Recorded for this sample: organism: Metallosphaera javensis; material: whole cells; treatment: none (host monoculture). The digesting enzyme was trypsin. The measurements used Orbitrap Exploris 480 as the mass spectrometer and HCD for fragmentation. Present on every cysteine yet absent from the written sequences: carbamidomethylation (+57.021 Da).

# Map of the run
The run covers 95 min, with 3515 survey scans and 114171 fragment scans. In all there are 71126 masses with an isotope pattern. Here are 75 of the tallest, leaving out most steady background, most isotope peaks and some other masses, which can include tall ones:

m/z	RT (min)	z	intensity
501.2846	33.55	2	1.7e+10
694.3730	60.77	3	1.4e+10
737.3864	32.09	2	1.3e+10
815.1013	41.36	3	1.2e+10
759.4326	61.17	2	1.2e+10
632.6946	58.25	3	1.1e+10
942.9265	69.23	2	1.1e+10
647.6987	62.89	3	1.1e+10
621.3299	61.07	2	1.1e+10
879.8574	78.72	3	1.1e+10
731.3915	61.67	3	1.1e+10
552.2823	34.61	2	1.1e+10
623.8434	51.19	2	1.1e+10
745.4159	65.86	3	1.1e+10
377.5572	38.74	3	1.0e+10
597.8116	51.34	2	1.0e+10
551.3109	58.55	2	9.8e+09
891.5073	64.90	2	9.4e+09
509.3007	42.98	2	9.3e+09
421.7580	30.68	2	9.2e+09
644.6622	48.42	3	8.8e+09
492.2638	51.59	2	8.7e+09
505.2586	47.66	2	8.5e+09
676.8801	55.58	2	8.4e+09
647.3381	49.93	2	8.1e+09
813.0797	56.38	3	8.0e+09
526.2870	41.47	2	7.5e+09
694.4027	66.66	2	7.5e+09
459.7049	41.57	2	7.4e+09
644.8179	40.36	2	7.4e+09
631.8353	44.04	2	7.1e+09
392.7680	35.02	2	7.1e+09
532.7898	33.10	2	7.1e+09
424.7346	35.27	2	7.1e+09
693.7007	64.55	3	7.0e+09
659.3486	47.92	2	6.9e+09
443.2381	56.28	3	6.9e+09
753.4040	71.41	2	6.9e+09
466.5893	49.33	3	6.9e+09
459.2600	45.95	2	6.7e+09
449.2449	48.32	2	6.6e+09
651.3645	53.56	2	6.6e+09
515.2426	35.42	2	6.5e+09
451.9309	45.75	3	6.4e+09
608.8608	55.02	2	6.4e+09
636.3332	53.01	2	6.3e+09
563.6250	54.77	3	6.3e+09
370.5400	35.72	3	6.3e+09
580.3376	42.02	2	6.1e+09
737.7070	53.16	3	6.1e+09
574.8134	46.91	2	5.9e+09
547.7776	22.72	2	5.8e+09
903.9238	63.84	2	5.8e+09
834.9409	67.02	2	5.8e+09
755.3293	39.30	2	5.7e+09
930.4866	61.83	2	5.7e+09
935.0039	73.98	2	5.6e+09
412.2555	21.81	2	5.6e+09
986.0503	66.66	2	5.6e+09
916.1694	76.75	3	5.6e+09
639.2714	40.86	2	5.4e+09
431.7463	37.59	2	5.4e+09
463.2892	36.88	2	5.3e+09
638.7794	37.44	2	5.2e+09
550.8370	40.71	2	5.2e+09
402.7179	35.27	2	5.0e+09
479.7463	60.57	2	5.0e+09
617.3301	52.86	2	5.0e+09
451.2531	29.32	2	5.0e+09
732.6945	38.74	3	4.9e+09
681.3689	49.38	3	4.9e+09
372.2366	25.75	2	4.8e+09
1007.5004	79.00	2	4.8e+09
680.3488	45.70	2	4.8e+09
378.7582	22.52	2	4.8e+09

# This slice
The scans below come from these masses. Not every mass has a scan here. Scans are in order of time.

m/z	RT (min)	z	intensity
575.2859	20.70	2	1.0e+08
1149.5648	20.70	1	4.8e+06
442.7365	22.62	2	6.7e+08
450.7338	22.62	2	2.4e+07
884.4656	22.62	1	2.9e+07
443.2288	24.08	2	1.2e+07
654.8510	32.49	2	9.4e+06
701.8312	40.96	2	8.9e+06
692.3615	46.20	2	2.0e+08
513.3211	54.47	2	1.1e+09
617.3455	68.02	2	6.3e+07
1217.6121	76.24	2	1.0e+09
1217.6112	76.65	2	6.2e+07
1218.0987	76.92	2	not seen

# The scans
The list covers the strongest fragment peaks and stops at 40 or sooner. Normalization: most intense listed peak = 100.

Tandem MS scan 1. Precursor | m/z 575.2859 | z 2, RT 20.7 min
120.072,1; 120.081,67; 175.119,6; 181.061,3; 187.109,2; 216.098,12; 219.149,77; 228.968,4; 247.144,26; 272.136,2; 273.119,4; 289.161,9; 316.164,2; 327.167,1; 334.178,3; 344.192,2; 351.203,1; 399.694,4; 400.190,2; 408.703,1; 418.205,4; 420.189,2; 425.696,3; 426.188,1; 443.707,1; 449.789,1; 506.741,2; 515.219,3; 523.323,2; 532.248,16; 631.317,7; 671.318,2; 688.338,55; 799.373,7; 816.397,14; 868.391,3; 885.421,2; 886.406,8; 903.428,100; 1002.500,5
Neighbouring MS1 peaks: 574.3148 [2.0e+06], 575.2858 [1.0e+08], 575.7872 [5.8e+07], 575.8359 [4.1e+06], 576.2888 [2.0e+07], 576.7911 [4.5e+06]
Matches: {"FVSQGVNENR": "very strong"}
Identified fragments:
120.072,1 = none; 120.081,67 = imm(F); 175.119,6 = y1; 181.061,3 = none; 187.109,2 = VS internal; 216.098,12 = SQ internal; 219.149,77 = a2; 228.968,4 = none; 247.144,26 = b2; 272.136,2 = y2-NH3; 273.119,4 = SQG internal; 289.161,9 = y2; 316.164,2 = y5++; 327.167,1 = none; 334.178,3 = b3; 344.192,2 = none; 351.203,1 = none; 399.694,4 = y7-H2O++; 400.190,2 = y3-H2O; 408.703,1 = y7++; 418.205,4 = y3; 420.189,2 = none; 425.696,3 = none; 426.188,1 = none; 443.707,1 = y8-NH3++; 449.789,1 = none; 506.741,2 = none; 515.219,3 = y4-NH3; 523.323,2 = none; 532.248,16 = y4; 631.317,7 = y5; 671.318,2 = y6-NH3; 688.338,55 = y6; 799.373,7 = y7-NH3; 816.397,14 = y7; 868.391,3 = none; 885.421,2 = y8-H2O; 886.406,8 = y8-NH3; 903.428,100 = y8; 1002.500,5 = y9

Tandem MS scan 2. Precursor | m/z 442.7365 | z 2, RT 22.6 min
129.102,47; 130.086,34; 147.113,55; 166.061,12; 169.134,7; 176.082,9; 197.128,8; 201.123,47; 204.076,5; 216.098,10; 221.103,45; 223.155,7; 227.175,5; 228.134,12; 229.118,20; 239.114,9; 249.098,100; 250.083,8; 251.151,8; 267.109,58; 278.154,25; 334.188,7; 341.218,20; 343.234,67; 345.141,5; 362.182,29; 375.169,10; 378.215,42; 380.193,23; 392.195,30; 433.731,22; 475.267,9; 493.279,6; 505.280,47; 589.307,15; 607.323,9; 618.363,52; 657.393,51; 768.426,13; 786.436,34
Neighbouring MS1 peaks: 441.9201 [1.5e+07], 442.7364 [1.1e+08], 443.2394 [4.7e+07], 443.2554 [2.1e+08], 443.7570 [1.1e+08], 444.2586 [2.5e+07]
Matches: {"EHILNMK": "very strong"}
Identified fragments:
129.102,47 = y1-H2O; 130.086,34 = y1-NH3; 147.113,55 = y1; 166.061,12 = none; 169.134,7 = none; 176.082,9 = none; 197.128,8 = none; 201.123,47 = none; 204.076,5 = none; 216.098,10 = none; 221.103,45 = none; 223.155,7 = HI-CO internal; 227.175,5 = IL internal; 228.134,12 = LN internal; 229.118,20 = none; 239.114,9 = a2; 249.098,100 = b2-H2O; 250.083,8 = none; 251.151,8 = HI internal; 267.109,58 = b2; 278.154,25 = y2; 334.188,7 = none; 341.218,20 = ILN internal; 343.234,67 = none; 345.141,5 = none; 362.182,29 = b3-H2O; 375.169,10 = y3-NH3; 378.215,42 = y6++; 380.193,23 = b3; 392.195,30 = y3; 433.731,22 = p-H2O++; 475.267,9 = b4-H2O; 493.279,6 = b4; 505.280,47 = y4; 589.307,15 = b5-H2O; 607.323,9 = b5; 618.363,52 = y5; 657.393,51 = none; 768.426,13 = none; 786.436,34 = none

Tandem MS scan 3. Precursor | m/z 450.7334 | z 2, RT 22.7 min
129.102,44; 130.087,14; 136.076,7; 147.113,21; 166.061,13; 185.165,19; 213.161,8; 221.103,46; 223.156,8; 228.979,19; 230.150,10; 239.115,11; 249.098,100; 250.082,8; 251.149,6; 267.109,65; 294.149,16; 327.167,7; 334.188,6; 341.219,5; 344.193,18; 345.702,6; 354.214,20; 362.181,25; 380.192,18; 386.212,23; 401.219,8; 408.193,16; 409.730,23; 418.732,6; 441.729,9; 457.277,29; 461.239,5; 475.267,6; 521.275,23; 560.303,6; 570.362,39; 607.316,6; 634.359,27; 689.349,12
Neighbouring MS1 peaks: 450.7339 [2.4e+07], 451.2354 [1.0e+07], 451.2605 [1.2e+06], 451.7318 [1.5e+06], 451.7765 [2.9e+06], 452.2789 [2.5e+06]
Compared with scan 2, this peptide measures about 15.99 Da heavier. The peaks in common include scan 2's b2, b3, b5 and y1. Moved by the same mass, divided by the ion's charge: scan 2's y2 to 294.149, y3 to 408.193, y4 to 521.275, y5 to 634.359, y6++ to 386.212.
Matches: {"EHILNM(ox)K": "very strong"}
Identified fragments:
129.102,44 = y1-H2O; 130.087,14 = y1-NH3; 136.076,7 = none; 147.113,21 = y1; 166.061,13 = none; 185.165,19 = none; 213.161,8 = none; 221.103,46 = none; 223.156,8 = HI-CO internal; 228.979,19 = none; 230.150,10 = y2-CH4SO; 239.115,11 = a2; 249.098,100 = b2-H2O; 250.082,8 = none; 251.149,6 = HI internal; 267.109,65 = b2; 294.149,16 = y2; 327.167,7 = none; 334.188,6 = none; 341.219,5 = ILN internal; 344.193,18 = y3-CH4SO; 345.702,6 = none; 354.214,20 = y6-CH4SO++; 362.181,25 = b3-H2O; 380.192,18 = b3; 386.212,23 = y6++; 401.219,8 = none; 408.193,16 = y3; 409.730,23 = none; 418.732,6 = p-CH4SO++; 441.729,9 = p-H2O++; 457.277,29 = y4-CH4SO; 461.239,5 = none; 475.267,6 = b4-H2O; 521.275,23 = y4; 560.303,6 = none; 570.362,39 = y5-CH4SO; 607.316,6 = b5; 634.359,27 = y5; 689.349,12 = none

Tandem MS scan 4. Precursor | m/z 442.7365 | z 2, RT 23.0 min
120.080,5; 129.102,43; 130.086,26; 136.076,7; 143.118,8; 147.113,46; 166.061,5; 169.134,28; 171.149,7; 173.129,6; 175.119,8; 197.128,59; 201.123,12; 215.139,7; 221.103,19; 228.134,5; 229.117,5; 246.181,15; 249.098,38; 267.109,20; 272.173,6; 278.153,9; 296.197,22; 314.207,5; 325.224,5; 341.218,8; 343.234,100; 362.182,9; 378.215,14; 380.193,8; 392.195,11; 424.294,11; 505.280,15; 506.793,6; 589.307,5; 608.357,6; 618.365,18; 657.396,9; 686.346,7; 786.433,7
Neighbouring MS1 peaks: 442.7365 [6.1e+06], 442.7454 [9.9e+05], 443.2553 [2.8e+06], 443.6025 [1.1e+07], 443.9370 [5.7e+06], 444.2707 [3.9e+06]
The same precursor as scan 2 and at about the same time. The peaks in common include scan 2's b2, b3, y1, y2, y3, y4, y5 and y6++.
Matches: {"EHILNMK": "very strong"}
Identified fragments:
120.080,5 = none; 129.102,43 = y1-H2O; 130.086,26 = y1-NH3; 136.076,7 = none; 143.118,8 = none; 147.113,46 = y1; 166.061,5 = none; 169.134,28 = none; 171.149,7 = none; 173.129,6 = none; 175.119,8 = none; 197.128,59 = none; 201.123,12 = none; 215.139,7 = none; 221.103,19 = none; 228.134,5 = none; 229.117,5 = none; 246.181,15 = none; 249.098,38 = b2-H2O; 267.109,20 = b2; 272.173,6 = none; 278.153,9 = y2; 296.197,22 = none; 314.207,5 = none; 325.224,5 = none; 341.218,8 = ILN internal; 343.234,100 = none; 362.182,9 = b3-H2O; 378.215,14 = y6++; 380.193,8 = b3; 392.195,11 = y3; 424.294,11 = none; 505.280,15 = y4; 506.793,6 = none; 589.307,5 = b5-H2O; 608.357,6 = none; 618.365,18 = y5; 657.396,9 = none; 686.346,7 = none; 786.433,7 = none

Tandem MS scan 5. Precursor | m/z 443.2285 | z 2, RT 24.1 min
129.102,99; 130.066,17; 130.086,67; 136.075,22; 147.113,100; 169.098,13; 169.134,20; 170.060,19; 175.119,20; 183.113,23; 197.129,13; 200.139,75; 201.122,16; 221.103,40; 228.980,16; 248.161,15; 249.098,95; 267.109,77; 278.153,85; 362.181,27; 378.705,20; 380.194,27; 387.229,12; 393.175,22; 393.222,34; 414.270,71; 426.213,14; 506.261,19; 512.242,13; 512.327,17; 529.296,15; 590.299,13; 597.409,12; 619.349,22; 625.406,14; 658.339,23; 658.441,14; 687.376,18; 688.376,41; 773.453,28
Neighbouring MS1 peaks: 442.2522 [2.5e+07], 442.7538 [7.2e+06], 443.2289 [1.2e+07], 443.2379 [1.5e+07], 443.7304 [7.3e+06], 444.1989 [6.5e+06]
Compared with scan 2, this peptide measures about 0.98 Da heavier. The peaks in common include that scan's b2, b3, y1 and y2. Shifted by that mass, divided by the ion's charge: that scan's y3 to 393.175, y4 to 506.261, y5 to 619.349, y6++ to 378.705.
Matches: {"EHILN(deam)MK": "very strong"}
Identified fragments:
129.102,99 = y1-H2O; 130.066,17 = none; 130.086,67 = y1-NH3; 136.075,22 = none; 147.113,100 = y1; 169.098,13 = none; 169.134,20 = none; 170.060,19 = none; 175.119,20 = none; 183.113,23 = none; 197.129,13 = none; 200.139,75 = none; 201.122,16 = none; 221.103,40 = none; 228.980,16 = none; 248.161,15 = none; 249.098,95 = b2-H2O; 267.109,77 = b2; 278.153,85 = y2; 362.181,27 = b3-H2O; 378.705,20 = y6++; 380.194,27 = b3; 387.229,12 = none; 393.175,22 = y3; 393.222,34 = none; 414.270,71 = none; 426.213,14 = none; 506.261,19 = y4; 512.242,13 = none; 512.327,17 = none; 529.296,15 = none; 590.299,13 = b5-H2O; 597.409,12 = none; 619.349,22 = y5; 625.406,14 = none; 658.339,23 = none; 658.441,14 = none; 687.376,18 = none; 688.376,41 = none; 773.453,28 = none

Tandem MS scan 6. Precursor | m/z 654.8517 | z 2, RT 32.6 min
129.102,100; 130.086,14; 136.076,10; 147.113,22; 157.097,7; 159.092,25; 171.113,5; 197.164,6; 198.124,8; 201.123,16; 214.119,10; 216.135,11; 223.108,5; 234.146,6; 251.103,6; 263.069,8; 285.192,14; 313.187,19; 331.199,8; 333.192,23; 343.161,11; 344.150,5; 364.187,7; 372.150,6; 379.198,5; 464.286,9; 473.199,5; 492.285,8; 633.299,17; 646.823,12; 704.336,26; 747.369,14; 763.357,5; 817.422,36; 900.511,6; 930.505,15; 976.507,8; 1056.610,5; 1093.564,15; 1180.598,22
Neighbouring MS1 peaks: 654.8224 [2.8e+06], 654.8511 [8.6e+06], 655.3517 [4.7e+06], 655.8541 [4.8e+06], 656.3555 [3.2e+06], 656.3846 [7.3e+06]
Matches: {"KSYILAGNEWK": "very strong"}
Identified fragments:
129.102,100 = y1-H2O; 130.086,14 = y1-NH3; 136.076,10 = imm(Y); 147.113,22 = y1; 157.097,7 = none; 159.092,25 = imm(W); 171.113,5 = none; 197.164,6 = none; 198.124,8 = b2-H2O; 201.123,16 = none; 214.119,10 = none; 216.135,11 = b2; 223.108,5 = SY-CO internal; 234.146,6 = none; 251.103,6 = SY internal; 263.069,8 = none; 285.192,14 = none; 313.187,19 = none; 331.199,8 = none; 333.192,23 = y2; 343.161,11 = none; 344.150,5 = none; 364.187,7 = SYI internal; 372.150,6 = AGNE internal; 379.198,5 = b3; 464.286,9 = a4; 473.199,5 = none; 492.285,8 = b4; 633.299,17 = y5; 646.823,12 = none; 704.336,26 = y6; 747.369,14 = none; 763.357,5 = none; 817.422,36 = y7; 900.511,6 = none; 930.505,15 = y8; 976.507,8 = b9; 1056.610,5 = none; 1093.564,15 = y9; 1180.598,22 = y10

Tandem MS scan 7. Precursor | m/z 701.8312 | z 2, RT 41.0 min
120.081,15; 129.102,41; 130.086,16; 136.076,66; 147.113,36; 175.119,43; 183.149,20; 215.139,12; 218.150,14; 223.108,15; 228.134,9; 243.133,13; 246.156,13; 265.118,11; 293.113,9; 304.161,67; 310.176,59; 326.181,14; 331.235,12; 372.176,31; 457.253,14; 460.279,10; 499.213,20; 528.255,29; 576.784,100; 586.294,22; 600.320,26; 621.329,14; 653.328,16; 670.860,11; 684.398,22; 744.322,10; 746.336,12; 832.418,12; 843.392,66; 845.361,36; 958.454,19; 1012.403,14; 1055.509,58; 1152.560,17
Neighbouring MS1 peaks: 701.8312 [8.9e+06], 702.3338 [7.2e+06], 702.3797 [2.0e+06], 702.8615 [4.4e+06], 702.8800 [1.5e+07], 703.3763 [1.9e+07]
Matches: {"YSPPITSTMDYK": "very strong"}
Identified fragments:
120.081,15 = none; 129.102,41 = y1-H2O; 130.086,16 = y1-NH3; 136.076,66 = imm(Y); 147.113,36 = y1; 175.119,43 = none; 183.149,20 = none; 215.139,12 = IT internal; 218.150,14 = none; 223.108,15 = a2; 228.134,9 = none; 243.133,13 = none; 246.156,13 = none; 265.118,11 = none; 293.113,9 = none; 304.161,67 = none; 310.176,59 = y2; 326.181,14 = none; 331.235,12 = none; 372.176,31 = none; 457.253,14 = none; 460.279,10 = none; 499.213,20 = none; 528.255,29 = y9++; 576.784,100 = y10++; 586.294,22 = none; 600.320,26 = none; 621.329,14 = none; 653.328,16 = none; 670.860,11 = none; 684.398,22 = none; 744.322,10 = y6; 746.336,12 = none; 832.418,12 = none; 843.392,66 = none; 845.361,36 = none; 958.454,19 = y8; 1012.403,14 = none; 1055.509,58 = y9; 1152.560,17 = y10

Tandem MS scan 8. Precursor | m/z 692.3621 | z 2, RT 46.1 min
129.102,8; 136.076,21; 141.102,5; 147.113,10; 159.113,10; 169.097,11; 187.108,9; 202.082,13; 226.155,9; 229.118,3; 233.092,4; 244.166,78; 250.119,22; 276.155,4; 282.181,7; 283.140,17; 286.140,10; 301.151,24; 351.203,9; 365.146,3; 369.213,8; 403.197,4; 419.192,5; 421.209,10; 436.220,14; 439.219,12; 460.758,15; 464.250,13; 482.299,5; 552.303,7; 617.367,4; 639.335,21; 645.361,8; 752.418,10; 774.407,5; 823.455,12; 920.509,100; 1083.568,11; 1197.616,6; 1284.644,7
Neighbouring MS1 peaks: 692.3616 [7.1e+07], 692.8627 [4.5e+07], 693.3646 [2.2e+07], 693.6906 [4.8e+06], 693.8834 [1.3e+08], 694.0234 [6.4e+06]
Matches: {"VSNYPAISLYEK": "very strong"}
Identified fragments:
129.102,8 = y1-H2O; 136.076,21 = imm(Y); 141.102,5 = none; 147.113,10 = y1; 159.113,10 = a2; 169.097,11 = b2-H2O; 187.108,9 = b2; 202.082,13 = SN internal; 226.155,9 = none; 229.118,3 = none; 233.092,4 = none; 244.166,78 = none; 250.119,22 = none; 276.155,4 = y2; 282.181,7 = PAI internal; 283.140,17 = b3-H2O; 286.140,10 = none; 301.151,24 = b3; 351.203,9 = none; 365.146,3 = SNY internal; 369.213,8 = PAIS internal; 403.197,4 = none; 419.192,5 = none; 421.209,10 = y3-H2O; 436.220,14 = none; 439.219,12 = y3; 460.758,15 = y8++; 464.250,13 = none; 482.299,5 = PAISL internal; 552.303,7 = y4; 617.367,4 = none; 639.335,21 = y5; 645.361,8 = PAISLY internal; 752.418,10 = y6; 774.407,5 = none; 823.455,12 = y7; 920.509,100 = y8; 1083.568,11 = y9; 1197.616,6 = y10; 1284.644,7 = y11

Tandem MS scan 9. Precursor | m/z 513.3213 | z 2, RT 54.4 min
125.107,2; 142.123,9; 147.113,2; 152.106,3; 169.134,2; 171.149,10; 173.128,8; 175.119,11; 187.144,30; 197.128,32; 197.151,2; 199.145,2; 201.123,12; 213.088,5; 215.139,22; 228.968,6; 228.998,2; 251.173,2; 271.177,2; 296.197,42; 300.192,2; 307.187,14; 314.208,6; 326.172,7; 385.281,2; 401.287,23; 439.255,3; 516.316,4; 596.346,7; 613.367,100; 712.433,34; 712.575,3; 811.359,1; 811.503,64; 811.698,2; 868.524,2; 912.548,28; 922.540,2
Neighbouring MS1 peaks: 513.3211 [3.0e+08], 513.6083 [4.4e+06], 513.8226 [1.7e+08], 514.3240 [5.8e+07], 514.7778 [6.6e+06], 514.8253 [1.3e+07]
Matches: {"ITVVPDIIR": "very strong"}
Identified fragments:
125.107,2 = none; 142.123,9 = none; 147.113,2 = none; 152.106,3 = none; 169.134,2 = none; 171.149,10 = VV-CO internal; 173.128,8 = TV-CO internal; 175.119,11 = y1; 187.144,30 = a2; 197.128,32 = b2-H2O; 197.151,2 = none; 199.145,2 = VV internal; 201.123,12 = TV internal; 213.088,5 = PD internal; 215.139,22 = b2; 228.968,6 = none; 228.998,2 = none; 251.173,2 = none; 271.177,2 = y2-NH3; 296.197,42 = b3-H2O; 300.192,2 = TVV internal; 307.187,14 = y5++; 314.208,6 = b3; 326.172,7 = PDI internal; 385.281,2 = none; 401.287,23 = y3; 439.255,3 = PDII internal; 516.316,4 = y4; 596.346,7 = y5-NH3; 613.367,100 = y5; 712.433,34 = y6; 712.575,3 = none; 811.359,1 = none; 811.503,64 = y7; 811.698,2 = none; 868.524,2 = none; 912.548,28 = y8; 922.540,2 = none

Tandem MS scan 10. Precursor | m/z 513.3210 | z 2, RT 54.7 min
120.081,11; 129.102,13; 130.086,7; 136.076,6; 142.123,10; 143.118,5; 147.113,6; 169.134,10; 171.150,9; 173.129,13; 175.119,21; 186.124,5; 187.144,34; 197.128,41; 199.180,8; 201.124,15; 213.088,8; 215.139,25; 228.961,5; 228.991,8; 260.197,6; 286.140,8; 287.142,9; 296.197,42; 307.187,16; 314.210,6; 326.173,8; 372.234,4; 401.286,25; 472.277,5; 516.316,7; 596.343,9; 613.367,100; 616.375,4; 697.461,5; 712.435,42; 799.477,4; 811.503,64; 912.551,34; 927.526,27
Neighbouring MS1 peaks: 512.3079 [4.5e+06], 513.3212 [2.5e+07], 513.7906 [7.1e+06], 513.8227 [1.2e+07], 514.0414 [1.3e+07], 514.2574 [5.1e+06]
The same precursor as scan 9 and at about the same time. Recurring here: that scan's y1, y3, y4, y5, y5++, y6, y7 and y8.
Matches: {"ITVVPDIIR": "very strong"}
Identified fragments:
120.081,11 = none; 129.102,13 = none; 130.086,7 = none; 136.076,6 = none; 142.123,10 = none; 143.118,5 = none; 147.113,6 = none; 169.134,10 = none; 171.150,9 = none; 173.129,13 = TV-CO internal; 175.119,21 = y1; 186.124,5 = none; 187.144,34 = a2; 197.128,41 = b2-H2O; 199.180,8 = none; 201.124,15 = TV internal; 213.088,8 = PD internal; 215.139,25 = b2; 228.961,5 = none; 228.991,8 = none; 260.197,6 = none; 286.140,8 = none; 287.142,9 = none; 296.197,42 = b3-H2O; 307.187,16 = y5++; 314.210,6 = b3; 326.173,8 = PDI internal; 372.234,4 = none; 401.286,25 = y3; 472.277,5 = none; 516.316,7 = y4; 596.343,9 = y5-NH3; 613.367,100 = y5; 616.375,4 = none; 697.461,5 = none; 712.435,42 = y6; 799.477,4 = none; 811.503,64 = y7; 912.551,34 = y8; 927.526,27 = none

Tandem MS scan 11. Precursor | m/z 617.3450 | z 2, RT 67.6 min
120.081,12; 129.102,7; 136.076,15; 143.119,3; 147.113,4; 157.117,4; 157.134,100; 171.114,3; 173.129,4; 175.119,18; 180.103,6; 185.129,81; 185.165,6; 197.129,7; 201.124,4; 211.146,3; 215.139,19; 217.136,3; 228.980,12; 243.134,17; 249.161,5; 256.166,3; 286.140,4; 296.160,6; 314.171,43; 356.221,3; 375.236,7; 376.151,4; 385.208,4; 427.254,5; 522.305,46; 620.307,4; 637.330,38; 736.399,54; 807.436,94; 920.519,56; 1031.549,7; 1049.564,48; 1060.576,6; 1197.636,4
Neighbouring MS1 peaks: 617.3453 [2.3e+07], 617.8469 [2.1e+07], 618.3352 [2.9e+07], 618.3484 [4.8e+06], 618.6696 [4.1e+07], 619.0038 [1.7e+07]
Matches: {"ALELAVDFSLR": "very strong"}
Identified fragments:
120.081,12 = imm(F); 129.102,7 = none; 136.076,15 = none; 143.119,3 = AV-CO internal; 147.113,4 = none; 157.117,4 = none; 157.134,100 = a2; 171.114,3 = AV internal; 173.129,4 = SL-CO internal; 175.119,18 = y1; 180.103,6 = none; 185.129,81 = b2; 185.165,6 = none; 197.129,7 = none; 201.124,4 = SL internal; 211.146,3 = none; 215.139,19 = LE-CO internal; 217.136,3 = none; 228.980,12 = none; 243.134,17 = LE internal; 249.161,5 = none; 256.166,3 = none; 286.140,4 = AVD internal; 296.160,6 = b3-H2O; 314.171,43 = b3; 356.221,3 = LEL internal; 375.236,7 = y3; 376.151,4 = none; 385.208,4 = none; 427.254,5 = b4; 522.305,46 = y4; 620.307,4 = y5-NH3; 637.330,38 = y5; 736.399,54 = y6; 807.436,94 = y7; 920.519,56 = y8; 1031.549,7 = y9-H2O; 1049.564,48 = y9; 1060.576,6 = none; 1197.636,4 = none

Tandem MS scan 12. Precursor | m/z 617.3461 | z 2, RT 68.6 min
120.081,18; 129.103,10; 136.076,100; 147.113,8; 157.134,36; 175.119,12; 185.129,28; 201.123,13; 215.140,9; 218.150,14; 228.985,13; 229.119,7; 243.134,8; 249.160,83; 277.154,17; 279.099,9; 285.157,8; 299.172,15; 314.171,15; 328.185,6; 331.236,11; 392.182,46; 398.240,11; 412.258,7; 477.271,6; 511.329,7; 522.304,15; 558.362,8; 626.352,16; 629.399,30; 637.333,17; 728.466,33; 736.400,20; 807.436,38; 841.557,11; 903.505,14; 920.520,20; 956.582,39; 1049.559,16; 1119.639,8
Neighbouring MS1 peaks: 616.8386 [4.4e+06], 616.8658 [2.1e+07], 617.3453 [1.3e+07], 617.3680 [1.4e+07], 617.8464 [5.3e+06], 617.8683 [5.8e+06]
The same precursor as scan 11. The peaks in common include scan 11's b3, y1, y4, y5, y6, y7, y8 and y9.
Matches: {"ALELAVDFSLR": "very strong"}
Identified fragments:
120.081,18 = imm(F); 129.103,10 = none; 136.076,100 = none; 147.113,8 = none; 157.134,36 = a2; 175.119,12 = y1; 185.129,28 = b2; 201.123,13 = none; 215.140,9 = none; 218.150,14 = none; 228.985,13 = none; 229.119,7 = none; 243.134,8 = none; 249.160,83 = none; 277.154,17 = none; 279.099,9 = none; 285.157,8 = none; 299.172,15 = none; 314.171,15 = b3; 328.185,6 = none; 331.236,11 = none; 392.182,46 = none; 398.240,11 = none; 412.258,7 = none; 477.271,6 = none; 511.329,7 = none; 522.304,15 = y4; 558.362,8 = none; 626.352,16 = none; 629.399,30 = none; 637.333,17 = y5; 728.466,33 = none; 736.400,20 = y6; 807.436,38 = y7; 841.557,11 = none; 903.505,14 = none; 920.520,20 = y8; 956.582,39 = none; 1049.559,16 = y9; 1119.639,8 = none

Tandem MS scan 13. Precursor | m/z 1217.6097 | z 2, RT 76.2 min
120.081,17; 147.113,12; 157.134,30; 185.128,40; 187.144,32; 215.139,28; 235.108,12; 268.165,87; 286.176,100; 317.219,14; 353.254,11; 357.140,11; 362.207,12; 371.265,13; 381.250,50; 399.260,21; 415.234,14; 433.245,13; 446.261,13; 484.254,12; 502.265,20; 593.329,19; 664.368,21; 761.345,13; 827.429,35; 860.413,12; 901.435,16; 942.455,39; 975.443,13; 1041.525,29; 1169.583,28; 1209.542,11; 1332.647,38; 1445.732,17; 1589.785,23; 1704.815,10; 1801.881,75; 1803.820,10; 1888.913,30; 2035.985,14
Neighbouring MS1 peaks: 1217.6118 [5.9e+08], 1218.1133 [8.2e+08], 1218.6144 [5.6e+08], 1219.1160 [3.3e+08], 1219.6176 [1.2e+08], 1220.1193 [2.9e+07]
Matches: {"AITIFSPDGSLYQVDYAFEAVK": "very strong"}
Identified fragments:
120.081,17 = imm(F); 147.113,12 = y1; 157.134,30 = a2; 185.128,40 = b2; 187.144,32 = IT-CO internal; 215.139,28 = IT internal; 235.108,12 = FS internal; 268.165,87 = b3-H2O; 286.176,100 = b3; 317.219,14 = y3; 353.254,11 = none; 357.140,11 = SPDG internal; 362.207,12 = TIF internal; 371.265,13 = a4; 381.250,50 = b4-H2O; 399.260,21 = b4; 415.234,14 = none; 433.245,13 = none; 446.261,13 = y4; 484.254,12 = none; 502.265,20 = none; 593.329,19 = y5; 664.368,21 = y6; 761.345,13 = none; 827.429,35 = y7; 860.413,12 = none; 901.435,16 = y16++; 942.455,39 = y8; 975.443,13 = none; 1041.525,29 = y9; 1169.583,28 = y10; 1209.542,11 = none; 1332.647,38 = y11; 1445.732,17 = y12; 1589.785,23 = y14; 1704.815,10 = y15; 1801.881,75 = none; 1803.820,10 = none; 1888.913,30 = y17; 2035.985,14 = none

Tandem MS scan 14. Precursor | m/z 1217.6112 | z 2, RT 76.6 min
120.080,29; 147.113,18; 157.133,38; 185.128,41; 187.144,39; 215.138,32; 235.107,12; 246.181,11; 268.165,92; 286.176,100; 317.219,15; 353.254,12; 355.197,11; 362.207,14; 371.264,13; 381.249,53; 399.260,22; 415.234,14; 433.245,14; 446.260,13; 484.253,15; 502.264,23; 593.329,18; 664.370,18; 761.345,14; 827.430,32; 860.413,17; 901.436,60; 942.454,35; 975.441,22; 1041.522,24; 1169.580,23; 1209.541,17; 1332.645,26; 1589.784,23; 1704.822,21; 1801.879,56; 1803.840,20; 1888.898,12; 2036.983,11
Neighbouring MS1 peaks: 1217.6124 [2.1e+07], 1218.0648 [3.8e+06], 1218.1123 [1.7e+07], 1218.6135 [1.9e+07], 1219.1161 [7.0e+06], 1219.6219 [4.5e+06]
The same precursor as scan 13 and at about the same time. The peaks in common include that scan's y8, y9, y10, y11, y14, y15, y16++ and y17.
Matches: {"AITIFSPDGSLYQVDYAFEAVK": "very strong"}
Identified fragments:
120.080,29 = imm(F); 147.113,18 = y1; 157.133,38 = a2; 185.128,41 = b2; 187.144,39 = IT-CO internal; 215.138,32 = IT internal; 235.107,12 = FS internal; 246.181,11 = y2; 268.165,92 = b3-H2O; 286.176,100 = b3; 317.219,15 = y3; 353.254,12 = none; 355.197,11 = none; 362.207,14 = TIF internal; 371.264,13 = a4; 381.249,53 = b4-H2O; 399.260,22 = b4; 415.234,14 = none; 433.245,14 = none; 446.260,13 = y4; 484.253,15 = none; 502.264,23 = none; 593.329,18 = y5; 664.370,18 = y6; 761.345,14 = none; 827.430,32 = y7; 860.413,17 = none; 901.436,60 = y16++; 942.454,35 = y8; 975.441,22 = none; 1041.522,24 = y9; 1169.580,23 = y10; 1209.541,17 = none; 1332.645,26 = y11; 1589.784,23 = y14; 1704.822,21 = y15; 1801.879,56 = y16; 1803.840,20 = none; 1888.898,12 = y17; 2036.983,11 = none

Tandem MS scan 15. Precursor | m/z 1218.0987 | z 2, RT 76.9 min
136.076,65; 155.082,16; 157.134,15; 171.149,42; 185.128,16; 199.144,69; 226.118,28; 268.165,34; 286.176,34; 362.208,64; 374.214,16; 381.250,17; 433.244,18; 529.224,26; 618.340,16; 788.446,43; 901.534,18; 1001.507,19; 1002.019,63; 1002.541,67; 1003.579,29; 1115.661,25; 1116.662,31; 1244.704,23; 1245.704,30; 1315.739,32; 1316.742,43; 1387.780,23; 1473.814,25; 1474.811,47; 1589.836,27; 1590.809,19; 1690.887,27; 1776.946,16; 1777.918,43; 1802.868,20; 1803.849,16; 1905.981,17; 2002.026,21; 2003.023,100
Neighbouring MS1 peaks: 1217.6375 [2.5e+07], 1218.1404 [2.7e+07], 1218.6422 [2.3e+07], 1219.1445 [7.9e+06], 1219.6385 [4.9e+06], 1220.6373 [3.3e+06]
Matches: not identified

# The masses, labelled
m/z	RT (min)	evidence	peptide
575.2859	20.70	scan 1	FVSQGVNENR
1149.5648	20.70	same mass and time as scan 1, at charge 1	FVSQGVNENR
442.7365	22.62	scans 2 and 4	EHILNMK
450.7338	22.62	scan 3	EHILNM(ox)K
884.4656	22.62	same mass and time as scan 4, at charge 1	EHILNMK
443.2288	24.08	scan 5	EHILN(deam)MK
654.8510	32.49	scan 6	KSYILAGNEWK
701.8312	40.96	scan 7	YSPPITSTMDYK
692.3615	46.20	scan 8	VSNYPAISLYEK
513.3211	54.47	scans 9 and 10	ITVVPDIIR
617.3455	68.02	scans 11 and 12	ALELAVDFSLR
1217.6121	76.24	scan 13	AITIFSPDGSLYQVDYAFEAVK
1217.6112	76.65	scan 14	AITIFSPDGSLYQVDYAFEAVK
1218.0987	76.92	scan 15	unknown